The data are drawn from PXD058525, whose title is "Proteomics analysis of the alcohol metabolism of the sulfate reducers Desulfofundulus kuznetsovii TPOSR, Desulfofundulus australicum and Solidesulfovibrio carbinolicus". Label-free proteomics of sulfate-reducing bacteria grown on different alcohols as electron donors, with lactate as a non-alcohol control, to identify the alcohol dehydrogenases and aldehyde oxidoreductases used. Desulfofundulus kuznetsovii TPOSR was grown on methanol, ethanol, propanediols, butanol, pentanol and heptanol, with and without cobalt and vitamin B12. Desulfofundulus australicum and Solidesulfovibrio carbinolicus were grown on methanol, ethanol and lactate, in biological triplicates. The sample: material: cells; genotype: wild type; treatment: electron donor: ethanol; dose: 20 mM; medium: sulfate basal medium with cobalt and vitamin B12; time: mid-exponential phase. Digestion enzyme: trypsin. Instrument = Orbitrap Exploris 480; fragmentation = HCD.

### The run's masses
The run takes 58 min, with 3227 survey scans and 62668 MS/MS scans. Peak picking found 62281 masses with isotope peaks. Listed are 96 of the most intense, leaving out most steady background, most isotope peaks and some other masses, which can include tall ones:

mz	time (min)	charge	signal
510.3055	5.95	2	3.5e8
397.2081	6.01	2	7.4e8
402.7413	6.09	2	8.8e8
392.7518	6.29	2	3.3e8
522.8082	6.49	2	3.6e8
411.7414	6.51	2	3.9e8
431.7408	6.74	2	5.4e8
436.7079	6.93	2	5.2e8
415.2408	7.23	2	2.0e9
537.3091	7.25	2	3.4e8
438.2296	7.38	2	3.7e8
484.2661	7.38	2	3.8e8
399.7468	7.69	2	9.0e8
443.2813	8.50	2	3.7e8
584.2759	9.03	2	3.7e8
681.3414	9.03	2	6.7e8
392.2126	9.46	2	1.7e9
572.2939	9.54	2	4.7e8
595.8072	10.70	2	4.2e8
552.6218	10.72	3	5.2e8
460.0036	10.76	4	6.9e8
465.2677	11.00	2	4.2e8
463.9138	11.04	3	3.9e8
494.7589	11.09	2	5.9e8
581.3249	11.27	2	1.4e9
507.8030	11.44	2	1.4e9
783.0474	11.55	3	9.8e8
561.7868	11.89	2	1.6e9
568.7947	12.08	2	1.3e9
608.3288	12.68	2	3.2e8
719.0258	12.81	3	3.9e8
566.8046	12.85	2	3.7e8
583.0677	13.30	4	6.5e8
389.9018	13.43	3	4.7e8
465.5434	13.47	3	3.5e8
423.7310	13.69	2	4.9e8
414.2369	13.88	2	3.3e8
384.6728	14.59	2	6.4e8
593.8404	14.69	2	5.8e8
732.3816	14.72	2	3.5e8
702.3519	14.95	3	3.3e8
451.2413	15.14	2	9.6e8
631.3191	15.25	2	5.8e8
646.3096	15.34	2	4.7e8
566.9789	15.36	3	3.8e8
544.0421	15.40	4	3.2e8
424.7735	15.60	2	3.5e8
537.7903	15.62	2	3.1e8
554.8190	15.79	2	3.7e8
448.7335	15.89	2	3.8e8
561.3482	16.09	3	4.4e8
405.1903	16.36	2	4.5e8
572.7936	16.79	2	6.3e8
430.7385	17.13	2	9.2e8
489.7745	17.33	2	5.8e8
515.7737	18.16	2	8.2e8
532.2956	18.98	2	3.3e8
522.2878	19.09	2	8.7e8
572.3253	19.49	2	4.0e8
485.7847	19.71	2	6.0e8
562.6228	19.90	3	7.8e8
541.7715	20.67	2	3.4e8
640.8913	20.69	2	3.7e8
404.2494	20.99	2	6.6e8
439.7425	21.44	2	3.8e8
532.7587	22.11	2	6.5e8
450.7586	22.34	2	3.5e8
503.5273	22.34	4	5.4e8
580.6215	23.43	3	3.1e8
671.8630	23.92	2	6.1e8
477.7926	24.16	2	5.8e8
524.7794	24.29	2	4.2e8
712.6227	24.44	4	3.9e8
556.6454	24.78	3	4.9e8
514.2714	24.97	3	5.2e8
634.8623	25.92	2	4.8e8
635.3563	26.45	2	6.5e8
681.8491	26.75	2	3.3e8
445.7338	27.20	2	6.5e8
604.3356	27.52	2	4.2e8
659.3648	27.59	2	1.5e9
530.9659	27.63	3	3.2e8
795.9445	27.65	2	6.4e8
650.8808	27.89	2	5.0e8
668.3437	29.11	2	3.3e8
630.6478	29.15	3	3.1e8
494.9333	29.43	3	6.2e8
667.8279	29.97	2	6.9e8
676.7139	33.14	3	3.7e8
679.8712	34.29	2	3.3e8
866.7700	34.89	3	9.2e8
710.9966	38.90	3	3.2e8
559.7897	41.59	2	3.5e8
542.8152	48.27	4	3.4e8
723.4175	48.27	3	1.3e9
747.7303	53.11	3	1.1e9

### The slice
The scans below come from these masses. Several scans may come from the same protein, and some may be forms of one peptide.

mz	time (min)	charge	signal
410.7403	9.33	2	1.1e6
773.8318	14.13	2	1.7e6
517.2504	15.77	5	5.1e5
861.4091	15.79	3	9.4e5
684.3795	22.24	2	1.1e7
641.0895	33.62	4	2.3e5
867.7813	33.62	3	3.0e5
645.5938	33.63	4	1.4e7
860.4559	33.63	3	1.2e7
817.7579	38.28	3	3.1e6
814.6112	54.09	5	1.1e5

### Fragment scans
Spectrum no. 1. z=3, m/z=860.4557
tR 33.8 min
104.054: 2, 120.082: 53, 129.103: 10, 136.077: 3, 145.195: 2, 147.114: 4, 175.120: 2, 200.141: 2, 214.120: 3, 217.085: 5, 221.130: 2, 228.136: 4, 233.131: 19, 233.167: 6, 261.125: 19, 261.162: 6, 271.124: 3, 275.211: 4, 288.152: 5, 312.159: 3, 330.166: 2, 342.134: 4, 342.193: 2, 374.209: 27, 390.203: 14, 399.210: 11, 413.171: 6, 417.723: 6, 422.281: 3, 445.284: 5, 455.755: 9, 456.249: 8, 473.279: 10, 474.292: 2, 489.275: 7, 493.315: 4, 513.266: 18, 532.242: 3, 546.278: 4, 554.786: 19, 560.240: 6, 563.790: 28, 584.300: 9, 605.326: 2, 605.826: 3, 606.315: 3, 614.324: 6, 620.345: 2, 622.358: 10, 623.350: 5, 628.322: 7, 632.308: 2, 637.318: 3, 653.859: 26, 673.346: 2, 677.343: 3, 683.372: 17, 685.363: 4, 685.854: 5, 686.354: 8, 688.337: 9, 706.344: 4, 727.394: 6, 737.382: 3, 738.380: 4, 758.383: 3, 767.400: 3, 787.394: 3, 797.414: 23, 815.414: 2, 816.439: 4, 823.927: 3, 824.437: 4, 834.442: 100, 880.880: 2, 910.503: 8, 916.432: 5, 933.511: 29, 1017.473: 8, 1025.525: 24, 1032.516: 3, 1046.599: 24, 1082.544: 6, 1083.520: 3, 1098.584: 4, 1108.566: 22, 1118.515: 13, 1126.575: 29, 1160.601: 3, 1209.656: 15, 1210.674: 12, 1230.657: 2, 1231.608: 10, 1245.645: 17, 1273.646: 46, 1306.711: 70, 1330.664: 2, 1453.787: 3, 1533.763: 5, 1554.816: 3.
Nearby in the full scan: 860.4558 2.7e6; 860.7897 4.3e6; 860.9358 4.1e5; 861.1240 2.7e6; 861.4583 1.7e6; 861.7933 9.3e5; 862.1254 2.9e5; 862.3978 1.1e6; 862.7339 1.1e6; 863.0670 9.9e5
Fragment ions:
immonium M: 104.054
immonium F: 120.082
y1-H2O: 129.103
immonium Y: 136.077
y1: 147.114
int(NL-CO): 200.141
int(VN): 214.120
int(DT): 217.085
int(NL): 228.136
int(PY-CO): 233.131
int(PY): 261.125
b2-NH3: 271.124
y2: 275.211
b2: 288.152
int(VPD): 312.159
int(LDT): 330.166
int(PDE): 342.134
b7(2+): 342.193
int(PYL): 374.209
b8-H2O(2+): 390.203
b8(2+): 399.210
int(PDEA): 413.171
y7(2+): 417.723
y3: 422.281
b9(2+): 455.755
b4: 456.249
int(PYLV): 473.279
y4: 493.315
b5: 513.266
b11-H2O(2+): 554.786
int(PDEAF): 560.240
b11(2+): 563.790
b6: 584.300
y10(2+): 605.326
y10(2+) M+1: 605.826
y5: 622.358
b12-H2O(2+): 628.322
b12(2+): 637.318
y11(2+): 653.859
b13-NH3(2+): 677.343
b7: 683.372
int(PYLVPD): 685.363
b13(2+): 685.854
b13(2+) M+1: 686.354
int(PDEAFK): 688.337
y12(2+): 727.394
y6: 737.382
b14-H2O(2+): 758.383
b8: 797.414
b15-NH3(2+): 815.414
y7-H2O: 816.439
b15(2+): 823.927
y7: 834.442
b9: 910.503
y8: 933.511
b10: 1025.525
y9: 1046.599
a11: 1098.584
b11-H2O: 1108.566
b11: 1126.575
y10: 1209.656
a12: 1245.645
b12: 1273.646
y11: 1306.711
y12: 1453.787
b14: 1533.763
y13: 1554.816
Suggested sequence: MRPAGAVNLDTFPYLVPDEAFKK
Conf.: confident, 99%
Other contenders: none in contention

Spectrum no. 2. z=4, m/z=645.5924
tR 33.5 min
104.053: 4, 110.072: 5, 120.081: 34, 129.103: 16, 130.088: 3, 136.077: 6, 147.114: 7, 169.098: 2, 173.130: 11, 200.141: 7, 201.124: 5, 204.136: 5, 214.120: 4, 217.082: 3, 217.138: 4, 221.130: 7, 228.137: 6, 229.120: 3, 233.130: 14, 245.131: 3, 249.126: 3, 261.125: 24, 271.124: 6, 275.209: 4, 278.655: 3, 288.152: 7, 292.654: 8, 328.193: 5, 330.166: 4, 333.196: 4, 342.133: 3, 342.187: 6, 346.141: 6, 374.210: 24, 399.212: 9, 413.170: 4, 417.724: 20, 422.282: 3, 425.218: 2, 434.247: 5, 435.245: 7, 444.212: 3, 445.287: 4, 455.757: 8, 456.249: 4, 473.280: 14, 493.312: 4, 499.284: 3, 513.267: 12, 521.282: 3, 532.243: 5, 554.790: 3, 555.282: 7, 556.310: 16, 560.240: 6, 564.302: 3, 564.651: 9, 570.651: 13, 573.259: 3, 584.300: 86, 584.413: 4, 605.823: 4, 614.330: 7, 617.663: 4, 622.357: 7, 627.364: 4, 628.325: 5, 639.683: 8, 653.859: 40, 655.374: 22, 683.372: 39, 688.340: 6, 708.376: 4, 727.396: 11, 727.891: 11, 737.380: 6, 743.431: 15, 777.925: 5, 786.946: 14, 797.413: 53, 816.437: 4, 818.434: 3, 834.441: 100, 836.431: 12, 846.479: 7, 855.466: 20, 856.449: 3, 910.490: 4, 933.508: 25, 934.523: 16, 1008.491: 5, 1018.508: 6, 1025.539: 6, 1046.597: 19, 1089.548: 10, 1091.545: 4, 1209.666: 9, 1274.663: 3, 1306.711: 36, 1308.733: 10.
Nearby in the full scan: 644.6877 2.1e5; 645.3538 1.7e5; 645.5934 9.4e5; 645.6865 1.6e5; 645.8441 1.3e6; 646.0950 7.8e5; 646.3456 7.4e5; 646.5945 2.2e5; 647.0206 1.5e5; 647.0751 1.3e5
The same neutral mass as scan 1, at another charge and at about the same time. Recurring here: scan 1's y7, y7(2+), y8, y9, y10, y11, y11(2+) and y12(2+).
Fragment ions:
immonium M: 104.053
immonium F: 120.081
y1-H2O: 129.103
y1-NH3: 130.088
immonium Y: 136.077
y1: 147.114
int(PA): 169.098
int(NL-CO): 200.141
int(LD-CO): 201.124
int(VN): 214.120
int(DT): 217.082
int(TF-CO): 221.130
int(NL): 228.137
int(LD): 229.120
int(PY-CO): 233.130
int(FP): 245.131
int(TF): 249.126
int(PY): 261.125
b2-NH3: 271.124
y2: 275.209
b2: 288.152
b6(2+): 292.654
int(LDT): 330.166
int(PDE): 342.133
b7(2+): 342.187
int(PYL): 374.210
b8(2+): 399.212
int(PDEA): 413.170
y7(2+): 417.724
y3: 422.282
int(NLDT): 444.212
b9(2+): 455.757
b4: 456.249
int(PYLV): 473.280
y4: 493.312
b5: 513.267
int(FPYL): 521.282
b11-H2O(2+): 554.790
b11-NH3(2+): 555.282
int(PDEAF): 560.240
b6: 584.300
y5: 622.357
b12-H2O(2+): 628.325
y11(2+): 653.859
a7: 655.374
b7: 683.372
y12(2+): 727.396
y12(2+) M+1: 727.891
y6: 737.380
y13(2+): 777.925
b8: 797.413
y7-H2O: 816.437
y7: 834.441
b9: 910.490
y8: 933.508
b10-NH3: 1008.491
b10: 1025.539
y9: 1046.597
y20-NH3(2+): 1089.548
y10: 1209.666
y11: 1306.711
Suggested sequence: MRPAGAVNLDTFPYLVPDEAFKK
Conf.: confident, 99%
Other contenders: none in contention

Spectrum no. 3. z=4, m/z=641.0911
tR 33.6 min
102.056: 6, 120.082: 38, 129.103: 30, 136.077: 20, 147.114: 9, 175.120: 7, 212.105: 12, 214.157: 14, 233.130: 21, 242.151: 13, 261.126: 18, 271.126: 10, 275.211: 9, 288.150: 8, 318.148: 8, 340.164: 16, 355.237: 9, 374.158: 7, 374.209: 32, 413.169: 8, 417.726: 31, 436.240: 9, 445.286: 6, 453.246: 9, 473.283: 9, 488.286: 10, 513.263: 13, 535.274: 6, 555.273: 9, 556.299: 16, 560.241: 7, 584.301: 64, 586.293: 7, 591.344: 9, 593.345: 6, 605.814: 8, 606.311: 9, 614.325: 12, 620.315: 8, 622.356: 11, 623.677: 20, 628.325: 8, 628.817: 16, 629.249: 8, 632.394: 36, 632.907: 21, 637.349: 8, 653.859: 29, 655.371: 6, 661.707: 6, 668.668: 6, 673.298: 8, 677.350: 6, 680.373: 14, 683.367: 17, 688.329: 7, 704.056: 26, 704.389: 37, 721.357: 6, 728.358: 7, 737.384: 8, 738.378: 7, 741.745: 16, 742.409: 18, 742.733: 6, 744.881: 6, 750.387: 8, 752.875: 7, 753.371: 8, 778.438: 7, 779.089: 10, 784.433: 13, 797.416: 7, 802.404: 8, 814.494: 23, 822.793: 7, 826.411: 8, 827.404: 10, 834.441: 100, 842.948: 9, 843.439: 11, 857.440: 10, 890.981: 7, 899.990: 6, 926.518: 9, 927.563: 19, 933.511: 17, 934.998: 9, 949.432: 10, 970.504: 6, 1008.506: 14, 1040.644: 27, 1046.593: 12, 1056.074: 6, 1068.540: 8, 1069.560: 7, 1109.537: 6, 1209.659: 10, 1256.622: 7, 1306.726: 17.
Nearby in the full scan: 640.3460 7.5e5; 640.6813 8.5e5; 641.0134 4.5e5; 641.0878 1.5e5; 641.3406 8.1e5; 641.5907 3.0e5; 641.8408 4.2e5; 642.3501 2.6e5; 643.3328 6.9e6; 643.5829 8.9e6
Against scan 2, the neutral mass is about 18.01 Da lighter. The peaks in common include that scan's y6, y7, y7(2+), y8, y9, y10, y11 and y11(2+).
Fragment ions:
immonium E: 102.056
immonium F: 120.082
y1-H2O: 129.103
immonium Y: 136.077
y1: 147.114
b2-NH3: 271.126
y2: 275.211
b2: 288.150
int(PYL): 374.209
int(PDEA): 413.169
y7(2+): 417.726
y11(3+): 436.240
b5: 513.263
int(PDEAF): 560.241
b6: 584.301
y5: 622.356
b12(2+): 628.325
y11(2+): 653.859
a7: 655.371
b7: 683.367
y6: 737.384
b8: 797.416
y14(2+): 826.411
y7: 834.441
y8: 933.511
b18(2+): 970.504
b10-NH3: 1008.506
y9: 1046.593
y10: 1209.659
y11: 1306.726
Suggested sequence: MRPAGAVNLDT[Dehydrated]FPYLVPDEAFKK
Conf.: tentative, 50%
Other contenders: MRPAGAVNLD[Dehydrated]TFPYLVPDEAFKK (doubtful, 35%); something unlisted (doubtful, 15%)

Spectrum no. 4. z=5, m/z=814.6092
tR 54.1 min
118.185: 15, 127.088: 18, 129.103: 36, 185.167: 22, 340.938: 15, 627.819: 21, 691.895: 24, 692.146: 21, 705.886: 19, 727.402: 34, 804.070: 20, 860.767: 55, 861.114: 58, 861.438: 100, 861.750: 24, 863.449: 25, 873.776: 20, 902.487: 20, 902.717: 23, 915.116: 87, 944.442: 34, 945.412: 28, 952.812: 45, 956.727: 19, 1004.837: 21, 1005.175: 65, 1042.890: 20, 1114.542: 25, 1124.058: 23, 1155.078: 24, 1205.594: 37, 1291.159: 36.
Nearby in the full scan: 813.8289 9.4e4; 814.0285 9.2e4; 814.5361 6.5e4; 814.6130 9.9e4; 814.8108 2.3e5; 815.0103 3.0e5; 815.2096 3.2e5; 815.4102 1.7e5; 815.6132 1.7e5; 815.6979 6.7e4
Fragment ions:
y1-H2O: 129.103
y10(2+): 627.819
y19(3+): 804.070
y21(3+): 860.767
y7: 863.449
y22(3+): 915.116
y23(3+): 952.812
y25(3+): 1004.837
y25(3+) M+1: 1005.175
b12: 1114.542
y18(2+): 1124.058
y19(2+): 1205.594
Suggested sequence: AMQGGIDDVGIGVLYGLYDWKYETVAMFLHAEHLEK
Conf.: fairly confident, 90%
Other contenders: none in contention

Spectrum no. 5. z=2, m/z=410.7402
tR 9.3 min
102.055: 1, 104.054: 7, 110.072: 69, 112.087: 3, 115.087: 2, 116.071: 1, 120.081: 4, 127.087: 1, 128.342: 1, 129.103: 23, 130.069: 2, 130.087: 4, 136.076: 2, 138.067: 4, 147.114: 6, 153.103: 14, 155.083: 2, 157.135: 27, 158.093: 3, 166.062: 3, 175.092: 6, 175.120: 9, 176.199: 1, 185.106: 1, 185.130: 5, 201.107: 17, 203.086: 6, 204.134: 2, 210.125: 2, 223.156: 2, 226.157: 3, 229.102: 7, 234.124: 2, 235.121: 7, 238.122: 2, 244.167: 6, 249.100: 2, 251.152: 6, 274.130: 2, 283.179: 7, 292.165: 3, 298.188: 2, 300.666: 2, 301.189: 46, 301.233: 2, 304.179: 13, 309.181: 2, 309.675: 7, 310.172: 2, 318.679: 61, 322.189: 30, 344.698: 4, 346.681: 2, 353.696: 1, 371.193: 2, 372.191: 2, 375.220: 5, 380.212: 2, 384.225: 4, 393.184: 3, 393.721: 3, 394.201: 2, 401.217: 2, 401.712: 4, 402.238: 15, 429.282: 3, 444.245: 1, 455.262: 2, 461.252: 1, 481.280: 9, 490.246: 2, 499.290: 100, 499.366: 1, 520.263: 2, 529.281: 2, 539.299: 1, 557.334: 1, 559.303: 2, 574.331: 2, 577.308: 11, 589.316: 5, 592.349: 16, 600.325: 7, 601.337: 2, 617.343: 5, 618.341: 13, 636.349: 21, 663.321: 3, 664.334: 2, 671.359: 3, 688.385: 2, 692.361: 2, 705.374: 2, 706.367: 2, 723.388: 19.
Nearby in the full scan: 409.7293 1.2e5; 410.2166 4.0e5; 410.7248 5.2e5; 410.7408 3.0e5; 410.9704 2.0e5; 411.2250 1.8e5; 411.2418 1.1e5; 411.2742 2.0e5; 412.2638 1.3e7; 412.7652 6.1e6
Fragment ions:
immonium H: 110.072
int(GP-CO): 127.087
y1-H2O: 129.103
y1-NH3: 130.087
y1: 147.114
int(GP): 155.083
a2: 157.135
b2: 185.130
b4(2+): 210.125
int(LH-CO): 223.156
y2-H2O: 226.157
int(HP): 235.121
y2: 244.167
int(LH): 251.152
y3-H2O: 283.179
y3: 301.189
b3-H2O: 304.179
y6-H2O(2+): 309.675
y6(2+): 318.679
b3: 322.189
y7(2+): 375.220
y4-H2O: 384.225
y4: 402.238
y5-H2O: 481.280
y5: 499.290
b6-H2O: 559.303
b6: 577.308
y6-H2O: 618.341
y6: 636.349
Suggested sequence: ALHPTGPK
Conf.: confident, 99%
Other contenders: none in contention

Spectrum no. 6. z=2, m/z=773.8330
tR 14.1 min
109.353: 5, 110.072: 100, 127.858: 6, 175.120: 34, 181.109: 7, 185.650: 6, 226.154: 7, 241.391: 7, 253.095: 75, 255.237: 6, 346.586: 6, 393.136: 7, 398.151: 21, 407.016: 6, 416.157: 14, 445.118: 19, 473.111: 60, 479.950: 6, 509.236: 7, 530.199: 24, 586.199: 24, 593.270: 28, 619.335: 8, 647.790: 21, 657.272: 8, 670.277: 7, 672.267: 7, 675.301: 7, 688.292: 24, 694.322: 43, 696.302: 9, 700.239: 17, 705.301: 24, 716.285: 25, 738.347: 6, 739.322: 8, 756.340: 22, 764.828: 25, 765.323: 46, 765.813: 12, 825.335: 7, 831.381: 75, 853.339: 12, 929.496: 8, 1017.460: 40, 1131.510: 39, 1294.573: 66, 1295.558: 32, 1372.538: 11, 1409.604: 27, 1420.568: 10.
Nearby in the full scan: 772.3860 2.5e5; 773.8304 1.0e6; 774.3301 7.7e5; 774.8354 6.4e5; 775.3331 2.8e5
Fragment ions:
immonium H: 110.072
y1: 175.120
b2: 253.095
b3-H2O: 398.151
b3: 416.157
y8(2+): 509.236
b4: 530.199
y5: 593.270
y10(2+): 647.790
a5: 688.292
y6: 694.322
y11-H2O(2+): 696.302
y11(2+): 705.301
b5: 716.285
parent-H2O(2+): 764.828
parent-NH3(2+): 765.323
y7: 831.381
b6: 853.339
y8: 1017.460
y9: 1131.510
y10: 1294.573
b11: 1372.538
y11: 1409.604
Suggested sequence: HDYNWHTTAMDR
Conf.: confident, 99%
Other contenders: none in contention

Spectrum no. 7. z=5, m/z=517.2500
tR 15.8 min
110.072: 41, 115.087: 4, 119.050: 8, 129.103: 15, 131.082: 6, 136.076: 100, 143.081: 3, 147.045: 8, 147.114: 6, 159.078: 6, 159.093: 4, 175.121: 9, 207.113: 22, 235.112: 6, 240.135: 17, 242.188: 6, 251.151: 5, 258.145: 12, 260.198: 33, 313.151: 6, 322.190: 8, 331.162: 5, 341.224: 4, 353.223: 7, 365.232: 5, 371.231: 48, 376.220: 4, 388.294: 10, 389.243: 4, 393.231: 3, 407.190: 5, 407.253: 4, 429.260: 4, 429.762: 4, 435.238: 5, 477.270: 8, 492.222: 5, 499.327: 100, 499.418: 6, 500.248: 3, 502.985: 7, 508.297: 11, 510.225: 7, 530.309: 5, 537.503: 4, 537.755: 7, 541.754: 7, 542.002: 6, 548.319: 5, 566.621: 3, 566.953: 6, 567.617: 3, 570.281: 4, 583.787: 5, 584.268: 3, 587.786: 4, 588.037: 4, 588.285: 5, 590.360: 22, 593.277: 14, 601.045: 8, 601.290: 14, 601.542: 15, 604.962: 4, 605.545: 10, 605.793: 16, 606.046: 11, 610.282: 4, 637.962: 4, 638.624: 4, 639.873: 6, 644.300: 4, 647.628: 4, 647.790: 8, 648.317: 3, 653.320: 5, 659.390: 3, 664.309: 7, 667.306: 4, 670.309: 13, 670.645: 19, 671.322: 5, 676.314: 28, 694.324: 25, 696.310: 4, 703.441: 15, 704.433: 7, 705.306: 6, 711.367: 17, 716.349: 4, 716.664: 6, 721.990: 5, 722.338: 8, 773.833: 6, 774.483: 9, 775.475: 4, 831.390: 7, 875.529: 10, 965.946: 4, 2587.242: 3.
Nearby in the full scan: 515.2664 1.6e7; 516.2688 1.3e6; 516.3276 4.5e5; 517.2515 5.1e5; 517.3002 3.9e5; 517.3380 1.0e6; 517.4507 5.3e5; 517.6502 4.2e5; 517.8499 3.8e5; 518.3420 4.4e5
Relative to scan 6, the neutral mass is about 1035.56 Da heavier. Shared peaks include that scan's y1, y5, y6, y7, y10(2+) and y11(2+).
Fragment ions:
immonium H: 110.072
immonium Y: 136.076
immonium W: 159.093
y1: 175.121
a2: 207.113
b2: 235.112
int(ALH): 322.190
int(AALH): 393.231
y7-H2O(2+): 407.190
y4: 492.222
y5: 593.277
y15(3+): 610.282
y10(2+): 647.790
y17(3+): 676.314
y6: 694.324
y11-H2O(2+): 696.310
y11(2+): 705.306
y12(2+): 773.833
y7: 831.390
Suggested sequence: YAALHPTGPKHDYNWHTTAMDR
Conf.: confident, 99%
Other contenders: none in contention

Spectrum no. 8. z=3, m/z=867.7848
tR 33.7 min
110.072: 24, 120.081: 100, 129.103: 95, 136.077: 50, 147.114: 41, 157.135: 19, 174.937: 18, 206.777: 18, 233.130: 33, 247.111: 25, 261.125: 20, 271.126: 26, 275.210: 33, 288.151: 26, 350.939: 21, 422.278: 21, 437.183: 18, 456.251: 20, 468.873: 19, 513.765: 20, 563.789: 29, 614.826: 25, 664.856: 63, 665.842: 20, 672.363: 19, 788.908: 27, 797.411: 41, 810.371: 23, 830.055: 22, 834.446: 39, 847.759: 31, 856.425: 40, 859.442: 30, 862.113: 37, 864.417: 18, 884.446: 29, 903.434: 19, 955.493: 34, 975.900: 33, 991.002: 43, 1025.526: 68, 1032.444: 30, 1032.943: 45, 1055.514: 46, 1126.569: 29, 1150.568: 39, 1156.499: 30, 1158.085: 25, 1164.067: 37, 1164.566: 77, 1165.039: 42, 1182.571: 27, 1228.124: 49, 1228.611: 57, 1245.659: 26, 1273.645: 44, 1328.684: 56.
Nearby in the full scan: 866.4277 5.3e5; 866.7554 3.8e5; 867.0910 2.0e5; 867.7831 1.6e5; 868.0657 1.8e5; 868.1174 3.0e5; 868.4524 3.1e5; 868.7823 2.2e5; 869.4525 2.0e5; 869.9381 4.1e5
Fragment ions:
immonium F: 120.081
y1-H2O: 129.103
immonium Y: 136.077
y1: 147.114
int(PY-CO): 233.130
int(PY): 261.125
b2-NH3: 271.126
y2: 275.210
b2: 288.151
y3: 422.278
b11(2+): 563.789
y11(2+): 664.856
y13(2+): 788.908
b8: 797.411
y7: 856.425
parent-NH3(3+): 862.113
y8: 955.493
b10: 1025.526
b11: 1126.569
b21(2+): 1164.067
b21(2+) M+1: 1164.566
b22(2+): 1228.124
b12: 1273.645
y11: 1328.684
Suggested sequence: MRPAGAVNLDTFPYLVPDEAFKK plus a sodium ion in place of a proton (+21.982 Da), site not determined
Conf.: tentative, 40%
Other contenders: something unlisted (tentative, 60%)

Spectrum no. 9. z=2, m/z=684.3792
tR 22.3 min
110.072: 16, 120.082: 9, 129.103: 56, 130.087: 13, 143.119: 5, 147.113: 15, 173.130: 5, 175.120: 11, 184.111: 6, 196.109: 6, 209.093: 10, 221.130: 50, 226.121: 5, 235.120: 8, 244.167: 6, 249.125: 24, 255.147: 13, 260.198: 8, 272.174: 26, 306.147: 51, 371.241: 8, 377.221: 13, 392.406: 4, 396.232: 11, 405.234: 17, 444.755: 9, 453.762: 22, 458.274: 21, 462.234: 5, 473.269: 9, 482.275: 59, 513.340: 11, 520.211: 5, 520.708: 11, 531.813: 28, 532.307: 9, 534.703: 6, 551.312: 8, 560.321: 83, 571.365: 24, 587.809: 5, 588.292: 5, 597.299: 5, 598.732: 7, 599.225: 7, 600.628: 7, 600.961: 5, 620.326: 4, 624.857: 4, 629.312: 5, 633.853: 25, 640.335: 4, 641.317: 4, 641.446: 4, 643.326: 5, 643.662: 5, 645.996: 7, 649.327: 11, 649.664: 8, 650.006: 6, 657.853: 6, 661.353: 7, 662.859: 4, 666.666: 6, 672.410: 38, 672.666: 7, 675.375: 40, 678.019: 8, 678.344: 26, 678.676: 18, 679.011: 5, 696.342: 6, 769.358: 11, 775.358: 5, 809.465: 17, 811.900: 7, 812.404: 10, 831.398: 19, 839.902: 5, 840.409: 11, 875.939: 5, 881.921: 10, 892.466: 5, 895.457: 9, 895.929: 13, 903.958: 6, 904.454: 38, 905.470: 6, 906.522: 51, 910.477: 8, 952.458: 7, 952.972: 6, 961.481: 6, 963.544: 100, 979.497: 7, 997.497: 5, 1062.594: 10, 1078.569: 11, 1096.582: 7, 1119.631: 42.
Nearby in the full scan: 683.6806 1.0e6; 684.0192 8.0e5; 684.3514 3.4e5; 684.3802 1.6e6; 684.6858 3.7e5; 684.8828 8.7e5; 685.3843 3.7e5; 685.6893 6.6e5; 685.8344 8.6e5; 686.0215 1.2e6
Fragment ions:
immonium H: 110.072
immonium F: 120.082
y1: 175.120
a2: 221.130
int(PH): 235.120
b2: 249.125
y2-NH3: 255.147
y2: 272.174
b3: 306.147
y3: 371.241
y7-H2O(2+): 396.232
y7(2+): 405.234
y8-H2O(2+): 444.755
y8(2+): 453.762
y4: 458.274
b5: 462.234
y9-H2O(2+): 473.269
y9(2+): 482.275
y10(2+): 531.813
y11-H2O(2+): 551.312
y11(2+): 560.321
y5: 571.365
y12-H2O(2+): 624.857
y12(2+): 633.853
y6: 672.410
parent-H2O(2+): 675.375
b7-H2O: 678.344
b7: 696.342
y7: 809.465
b9-H2O: 892.466
y8: 906.522
b9: 910.477
y9: 963.544
b10-H2O: 979.497
b10: 997.497
y10: 1062.594
b11-H2O: 1078.569
b11: 1096.582
y11: 1119.631
Suggested sequence: TFGVGPHTISVPR
Conf.: confident, 99%
Other contenders: none in contention

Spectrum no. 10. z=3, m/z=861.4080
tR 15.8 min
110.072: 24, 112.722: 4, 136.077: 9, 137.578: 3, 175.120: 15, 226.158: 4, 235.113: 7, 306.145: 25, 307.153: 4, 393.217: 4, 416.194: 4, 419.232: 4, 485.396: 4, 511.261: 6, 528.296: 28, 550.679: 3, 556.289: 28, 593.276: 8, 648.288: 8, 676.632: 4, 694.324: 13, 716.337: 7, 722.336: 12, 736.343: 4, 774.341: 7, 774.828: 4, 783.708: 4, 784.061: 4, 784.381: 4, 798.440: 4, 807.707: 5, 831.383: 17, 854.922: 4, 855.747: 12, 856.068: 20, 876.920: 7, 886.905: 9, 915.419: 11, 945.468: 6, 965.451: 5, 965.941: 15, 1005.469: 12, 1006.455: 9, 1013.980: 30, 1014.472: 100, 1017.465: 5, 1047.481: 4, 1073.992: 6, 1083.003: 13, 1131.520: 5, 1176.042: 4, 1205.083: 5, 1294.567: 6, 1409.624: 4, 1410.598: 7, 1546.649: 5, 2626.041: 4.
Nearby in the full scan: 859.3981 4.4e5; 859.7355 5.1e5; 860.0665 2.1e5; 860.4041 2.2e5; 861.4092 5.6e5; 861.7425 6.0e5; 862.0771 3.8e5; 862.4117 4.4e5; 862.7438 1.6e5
Same neutral mass as scan 7, in a different charge state and at about the same time. The peaks in common include scan 7's b2, y1, y5, y6 and y7.
Fragment ions:
immonium H: 110.072
immonium Y: 136.077
y1: 175.120
b2: 235.113
b3: 306.145
y7(2+): 416.194
b4: 419.232
a5: 528.296
b5: 556.289
y5: 593.276
y6: 694.324
y7: 831.383
parent-NH3(3+): 855.747
y16(2+): 965.451
y17-NH3(2+): 1005.469
y17(2+): 1013.980
y8: 1017.465
y18-NH3(2+): 1073.992
y9: 1131.520
y10: 1294.567
y11: 1409.624
y12: 1546.649
Suggested sequence: YAALHPTGPKHDYNWHTTAMDR
Conf.: confident, 99%
Other contenders: none in contention

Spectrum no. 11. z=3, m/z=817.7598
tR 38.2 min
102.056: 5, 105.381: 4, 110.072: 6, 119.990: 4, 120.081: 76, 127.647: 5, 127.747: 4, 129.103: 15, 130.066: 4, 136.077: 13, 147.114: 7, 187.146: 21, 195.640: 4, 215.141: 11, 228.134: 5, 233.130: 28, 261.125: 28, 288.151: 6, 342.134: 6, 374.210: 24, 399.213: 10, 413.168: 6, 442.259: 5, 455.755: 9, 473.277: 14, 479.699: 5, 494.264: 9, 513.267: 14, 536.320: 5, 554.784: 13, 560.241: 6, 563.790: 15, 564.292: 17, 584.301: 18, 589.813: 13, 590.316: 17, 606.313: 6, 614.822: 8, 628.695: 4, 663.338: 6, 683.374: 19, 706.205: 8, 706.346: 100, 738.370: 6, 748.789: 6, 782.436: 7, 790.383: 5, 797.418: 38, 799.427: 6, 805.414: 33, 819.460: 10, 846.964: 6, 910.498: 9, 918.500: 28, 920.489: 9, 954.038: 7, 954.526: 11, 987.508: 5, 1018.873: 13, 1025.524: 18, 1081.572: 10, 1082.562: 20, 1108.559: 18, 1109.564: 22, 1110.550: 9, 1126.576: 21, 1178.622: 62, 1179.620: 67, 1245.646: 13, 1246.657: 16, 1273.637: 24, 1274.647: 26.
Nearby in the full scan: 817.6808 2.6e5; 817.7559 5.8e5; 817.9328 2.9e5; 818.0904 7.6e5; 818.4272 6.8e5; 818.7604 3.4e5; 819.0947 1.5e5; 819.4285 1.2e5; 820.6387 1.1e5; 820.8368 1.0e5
Against scan 2, the neutral mass is about 128.08 Da lighter. Recurring here: that scan's b6, b7, b8, b8(2+), b9, b9(2+), b10 and y1. Moved by the same mass: that scan's y5 to 494.264 (y4 here), y7 to 706.346 (y6 here), y8 to 805.414 (y7 here), y9 to 918.500 (y8 here), y10 to 1081.572 (y9 here).
Fragment ions:
immonium E: 102.056
immonium F: 120.081
y1-H2O: 129.103
immonium Y: 136.077
y1: 147.114
int(NL): 228.134
int(PY-CO): 233.130
int(PY): 261.125
b2: 288.151
int(PDE): 342.134
int(PYL): 374.210
b8(2+): 399.213
int(PDEA): 413.168
b9(2+): 455.755
int(PYLV): 473.277
y4: 494.264
b5: 513.267
b11-H2O(2+): 554.784
int(PDEAF): 560.241
b11(2+): 563.790
b11(2+) M+1: 564.292
b6: 584.301
y10(2+): 589.813
y10(2+) M+1: 590.316
y11(2+): 663.338
b7: 683.374
y6: 706.346
b8: 797.418
y7: 805.414
b9: 910.498
y8: 918.500
b10: 1025.524
y9: 1081.572
y20(2+): 1082.562
b11-H2O: 1108.559
b11-NH3: 1109.564
b11: 1126.576
y10: 1178.622
y10 M+1: 1179.620
a12: 1245.646
a12 M+1: 1246.657
b12: 1273.637
b12 M+1: 1274.647
Suggested sequence: MRPAGAVNLDTFPYLVPDEAFK
Conf.: confident, 99%
Other contenders: none in contention

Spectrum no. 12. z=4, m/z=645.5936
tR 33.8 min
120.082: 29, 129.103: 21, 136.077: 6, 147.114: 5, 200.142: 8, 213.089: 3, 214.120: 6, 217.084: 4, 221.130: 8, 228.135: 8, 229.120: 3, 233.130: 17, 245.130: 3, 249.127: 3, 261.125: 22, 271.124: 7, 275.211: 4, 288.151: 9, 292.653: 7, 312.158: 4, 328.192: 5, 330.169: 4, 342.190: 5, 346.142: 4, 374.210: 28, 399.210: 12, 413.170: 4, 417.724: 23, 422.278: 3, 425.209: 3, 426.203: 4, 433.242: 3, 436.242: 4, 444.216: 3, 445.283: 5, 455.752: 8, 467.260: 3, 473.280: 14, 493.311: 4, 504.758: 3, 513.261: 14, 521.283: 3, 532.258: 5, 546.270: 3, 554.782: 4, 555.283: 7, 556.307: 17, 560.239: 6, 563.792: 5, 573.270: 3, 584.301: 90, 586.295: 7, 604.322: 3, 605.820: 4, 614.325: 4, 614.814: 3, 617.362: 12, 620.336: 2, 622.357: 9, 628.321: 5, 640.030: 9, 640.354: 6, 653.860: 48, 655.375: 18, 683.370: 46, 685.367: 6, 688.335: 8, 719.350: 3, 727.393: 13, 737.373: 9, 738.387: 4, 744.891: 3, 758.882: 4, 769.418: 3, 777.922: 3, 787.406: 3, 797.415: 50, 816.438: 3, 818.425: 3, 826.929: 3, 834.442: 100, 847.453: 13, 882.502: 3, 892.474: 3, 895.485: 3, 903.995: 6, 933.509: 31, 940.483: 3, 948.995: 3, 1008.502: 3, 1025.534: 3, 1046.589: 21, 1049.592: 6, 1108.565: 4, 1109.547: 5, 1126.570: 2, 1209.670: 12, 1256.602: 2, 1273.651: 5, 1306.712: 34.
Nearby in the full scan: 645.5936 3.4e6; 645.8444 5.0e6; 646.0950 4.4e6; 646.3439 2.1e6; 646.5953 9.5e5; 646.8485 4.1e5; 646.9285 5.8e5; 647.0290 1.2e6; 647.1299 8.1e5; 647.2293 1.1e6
The same neutral mass as scan 1, in a different charge state and at about the same time. Recurring here: that scan's y7, y7(2+), y8, y9, y10, y11, y11(2+) and y12(2+).
Fragment ions:
immonium F: 120.082
y1-H2O: 129.103
immonium Y: 136.077
y1: 147.114
int(NL-CO): 200.142
int(PD): 213.089
int(VN): 214.120
int(DT): 217.084
int(TF-CO): 221.130
int(NL): 228.135
int(LD): 229.120
int(PY-CO): 233.130
int(FP): 245.130
int(TF): 249.127
int(PY): 261.125
b2-NH3: 271.124
y2: 275.211
b2: 288.151
b6(2+): 292.653
int(VPD): 312.158
int(LDT): 330.169
b7(2+): 342.190
int(PYL): 374.210
b8(2+): 399.210
int(PDEA): 413.170
y7(2+): 417.724
y3: 422.278
y11(3+): 436.242
b9(2+): 455.752
y8(2+): 467.260
int(PYLV): 473.280
y4: 493.311
b10-NH3(2+): 504.758
b5: 513.261
int(FPYL): 521.283
b11-H2O(2+): 554.782
b11-NH3(2+): 555.283
a6: 556.307
int(PDEAF): 560.239
b11(2+): 563.792
b6: 584.301
y5: 622.357
b12-H2O(2+): 628.321
y11(2+): 653.860
a7: 655.375
b7: 683.370
int(PDEAFK): 688.335
y12(2+): 727.393
b14-NH3(2+): 758.882
y13-NH3(2+): 769.418
y13(2+): 777.922
b8: 797.415
y7-H2O: 816.438
y14-NH3(2+): 826.929
y7: 834.442
b9-H2O: 892.474
y8: 933.509
y16-NH3(2+): 940.483
y16(2+): 948.995
b10-NH3: 1008.502
b10: 1025.534
y9: 1046.589
b11-H2O: 1108.565
b11-NH3: 1109.547
b11: 1126.570
y10: 1209.670
b12-NH3: 1256.602
b12: 1273.651
y11: 1306.712
Suggested sequence: MRPAGAVNLDTFPYLVPDEAFKK
Conf.: confident, 99%
Other contenders: none in contention

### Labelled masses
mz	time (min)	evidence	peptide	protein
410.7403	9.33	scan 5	ALHPTGPK	[FeFe] hydrogenase H-cluster radical SAM maturase HydG (A0A4P6HZ97)
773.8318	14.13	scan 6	HDYNWHTTAMDR	[FeFe] hydrogenase H-cluster radical SAM maturase HydG (A0A4P6HZ97)
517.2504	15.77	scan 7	YAALHPTGPKHDYNWHTTAMDR	[FeFe] hydrogenase H-cluster radical SAM maturase HydG (A0A4P6HZ97)
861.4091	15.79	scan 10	YAALHPTGPKHDYNWHTTAMDR	[FeFe] hydrogenase H-cluster radical SAM maturase HydG (A0A4P6HZ97)
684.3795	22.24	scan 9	TFGVGPHTISVPR	[FeFe] hydrogenase H-cluster radical SAM maturase HydG (A0A4P6HZ97)
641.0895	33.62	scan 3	MRPAGAVNLDT[Dehydrated]FPYLVPDEAFKK (site uncertain)	[FeFe] hydrogenase H-cluster radical SAM maturase HydG (A0A4P6HZ97)
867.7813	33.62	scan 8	MRPAGAVNLDTFPYLVPDEAFKK plus a sodium ion in place of a proton (+21.982 Da), site not determined (only a guess)	[FeFe] hydrogenase H-cluster radical SAM maturase HydG (A0A4P6HZ97), if the peptide is right
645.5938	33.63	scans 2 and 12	MRPAGAVNLDTFPYLVPDEAFKK	[FeFe] hydrogenase H-cluster radical SAM maturase HydG (A0A4P6HZ97)
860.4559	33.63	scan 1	MRPAGAVNLDTFPYLVPDEAFKK	[FeFe] hydrogenase H-cluster radical SAM maturase HydG (A0A4P6HZ97)
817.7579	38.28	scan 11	MRPAGAVNLDTFPYLVPDEAFK	[FeFe] hydrogenase H-cluster radical SAM maturase HydG (A0A4P6HZ97)
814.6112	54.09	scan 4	AMQGGIDDVGIGVLYGLYDWKYETVAMFLHAEHLEK	[FeFe] hydrogenase H-cluster radical SAM maturase HydG (A0A4P6HZ97)

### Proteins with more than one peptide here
- Scans 1, 2, 3, 4, 5, 6, 7, 9, 10, 11 and 12: 7 peptides of [FeFe] hydrogenase H-cluster radical SAM maturase HydG (C3Y92_05405, A0A4P6HZ97, Solidesulfovibrio carbinolicus). These scans cover residues 208-301 of its 478 residues. Scan 8 may belong here too.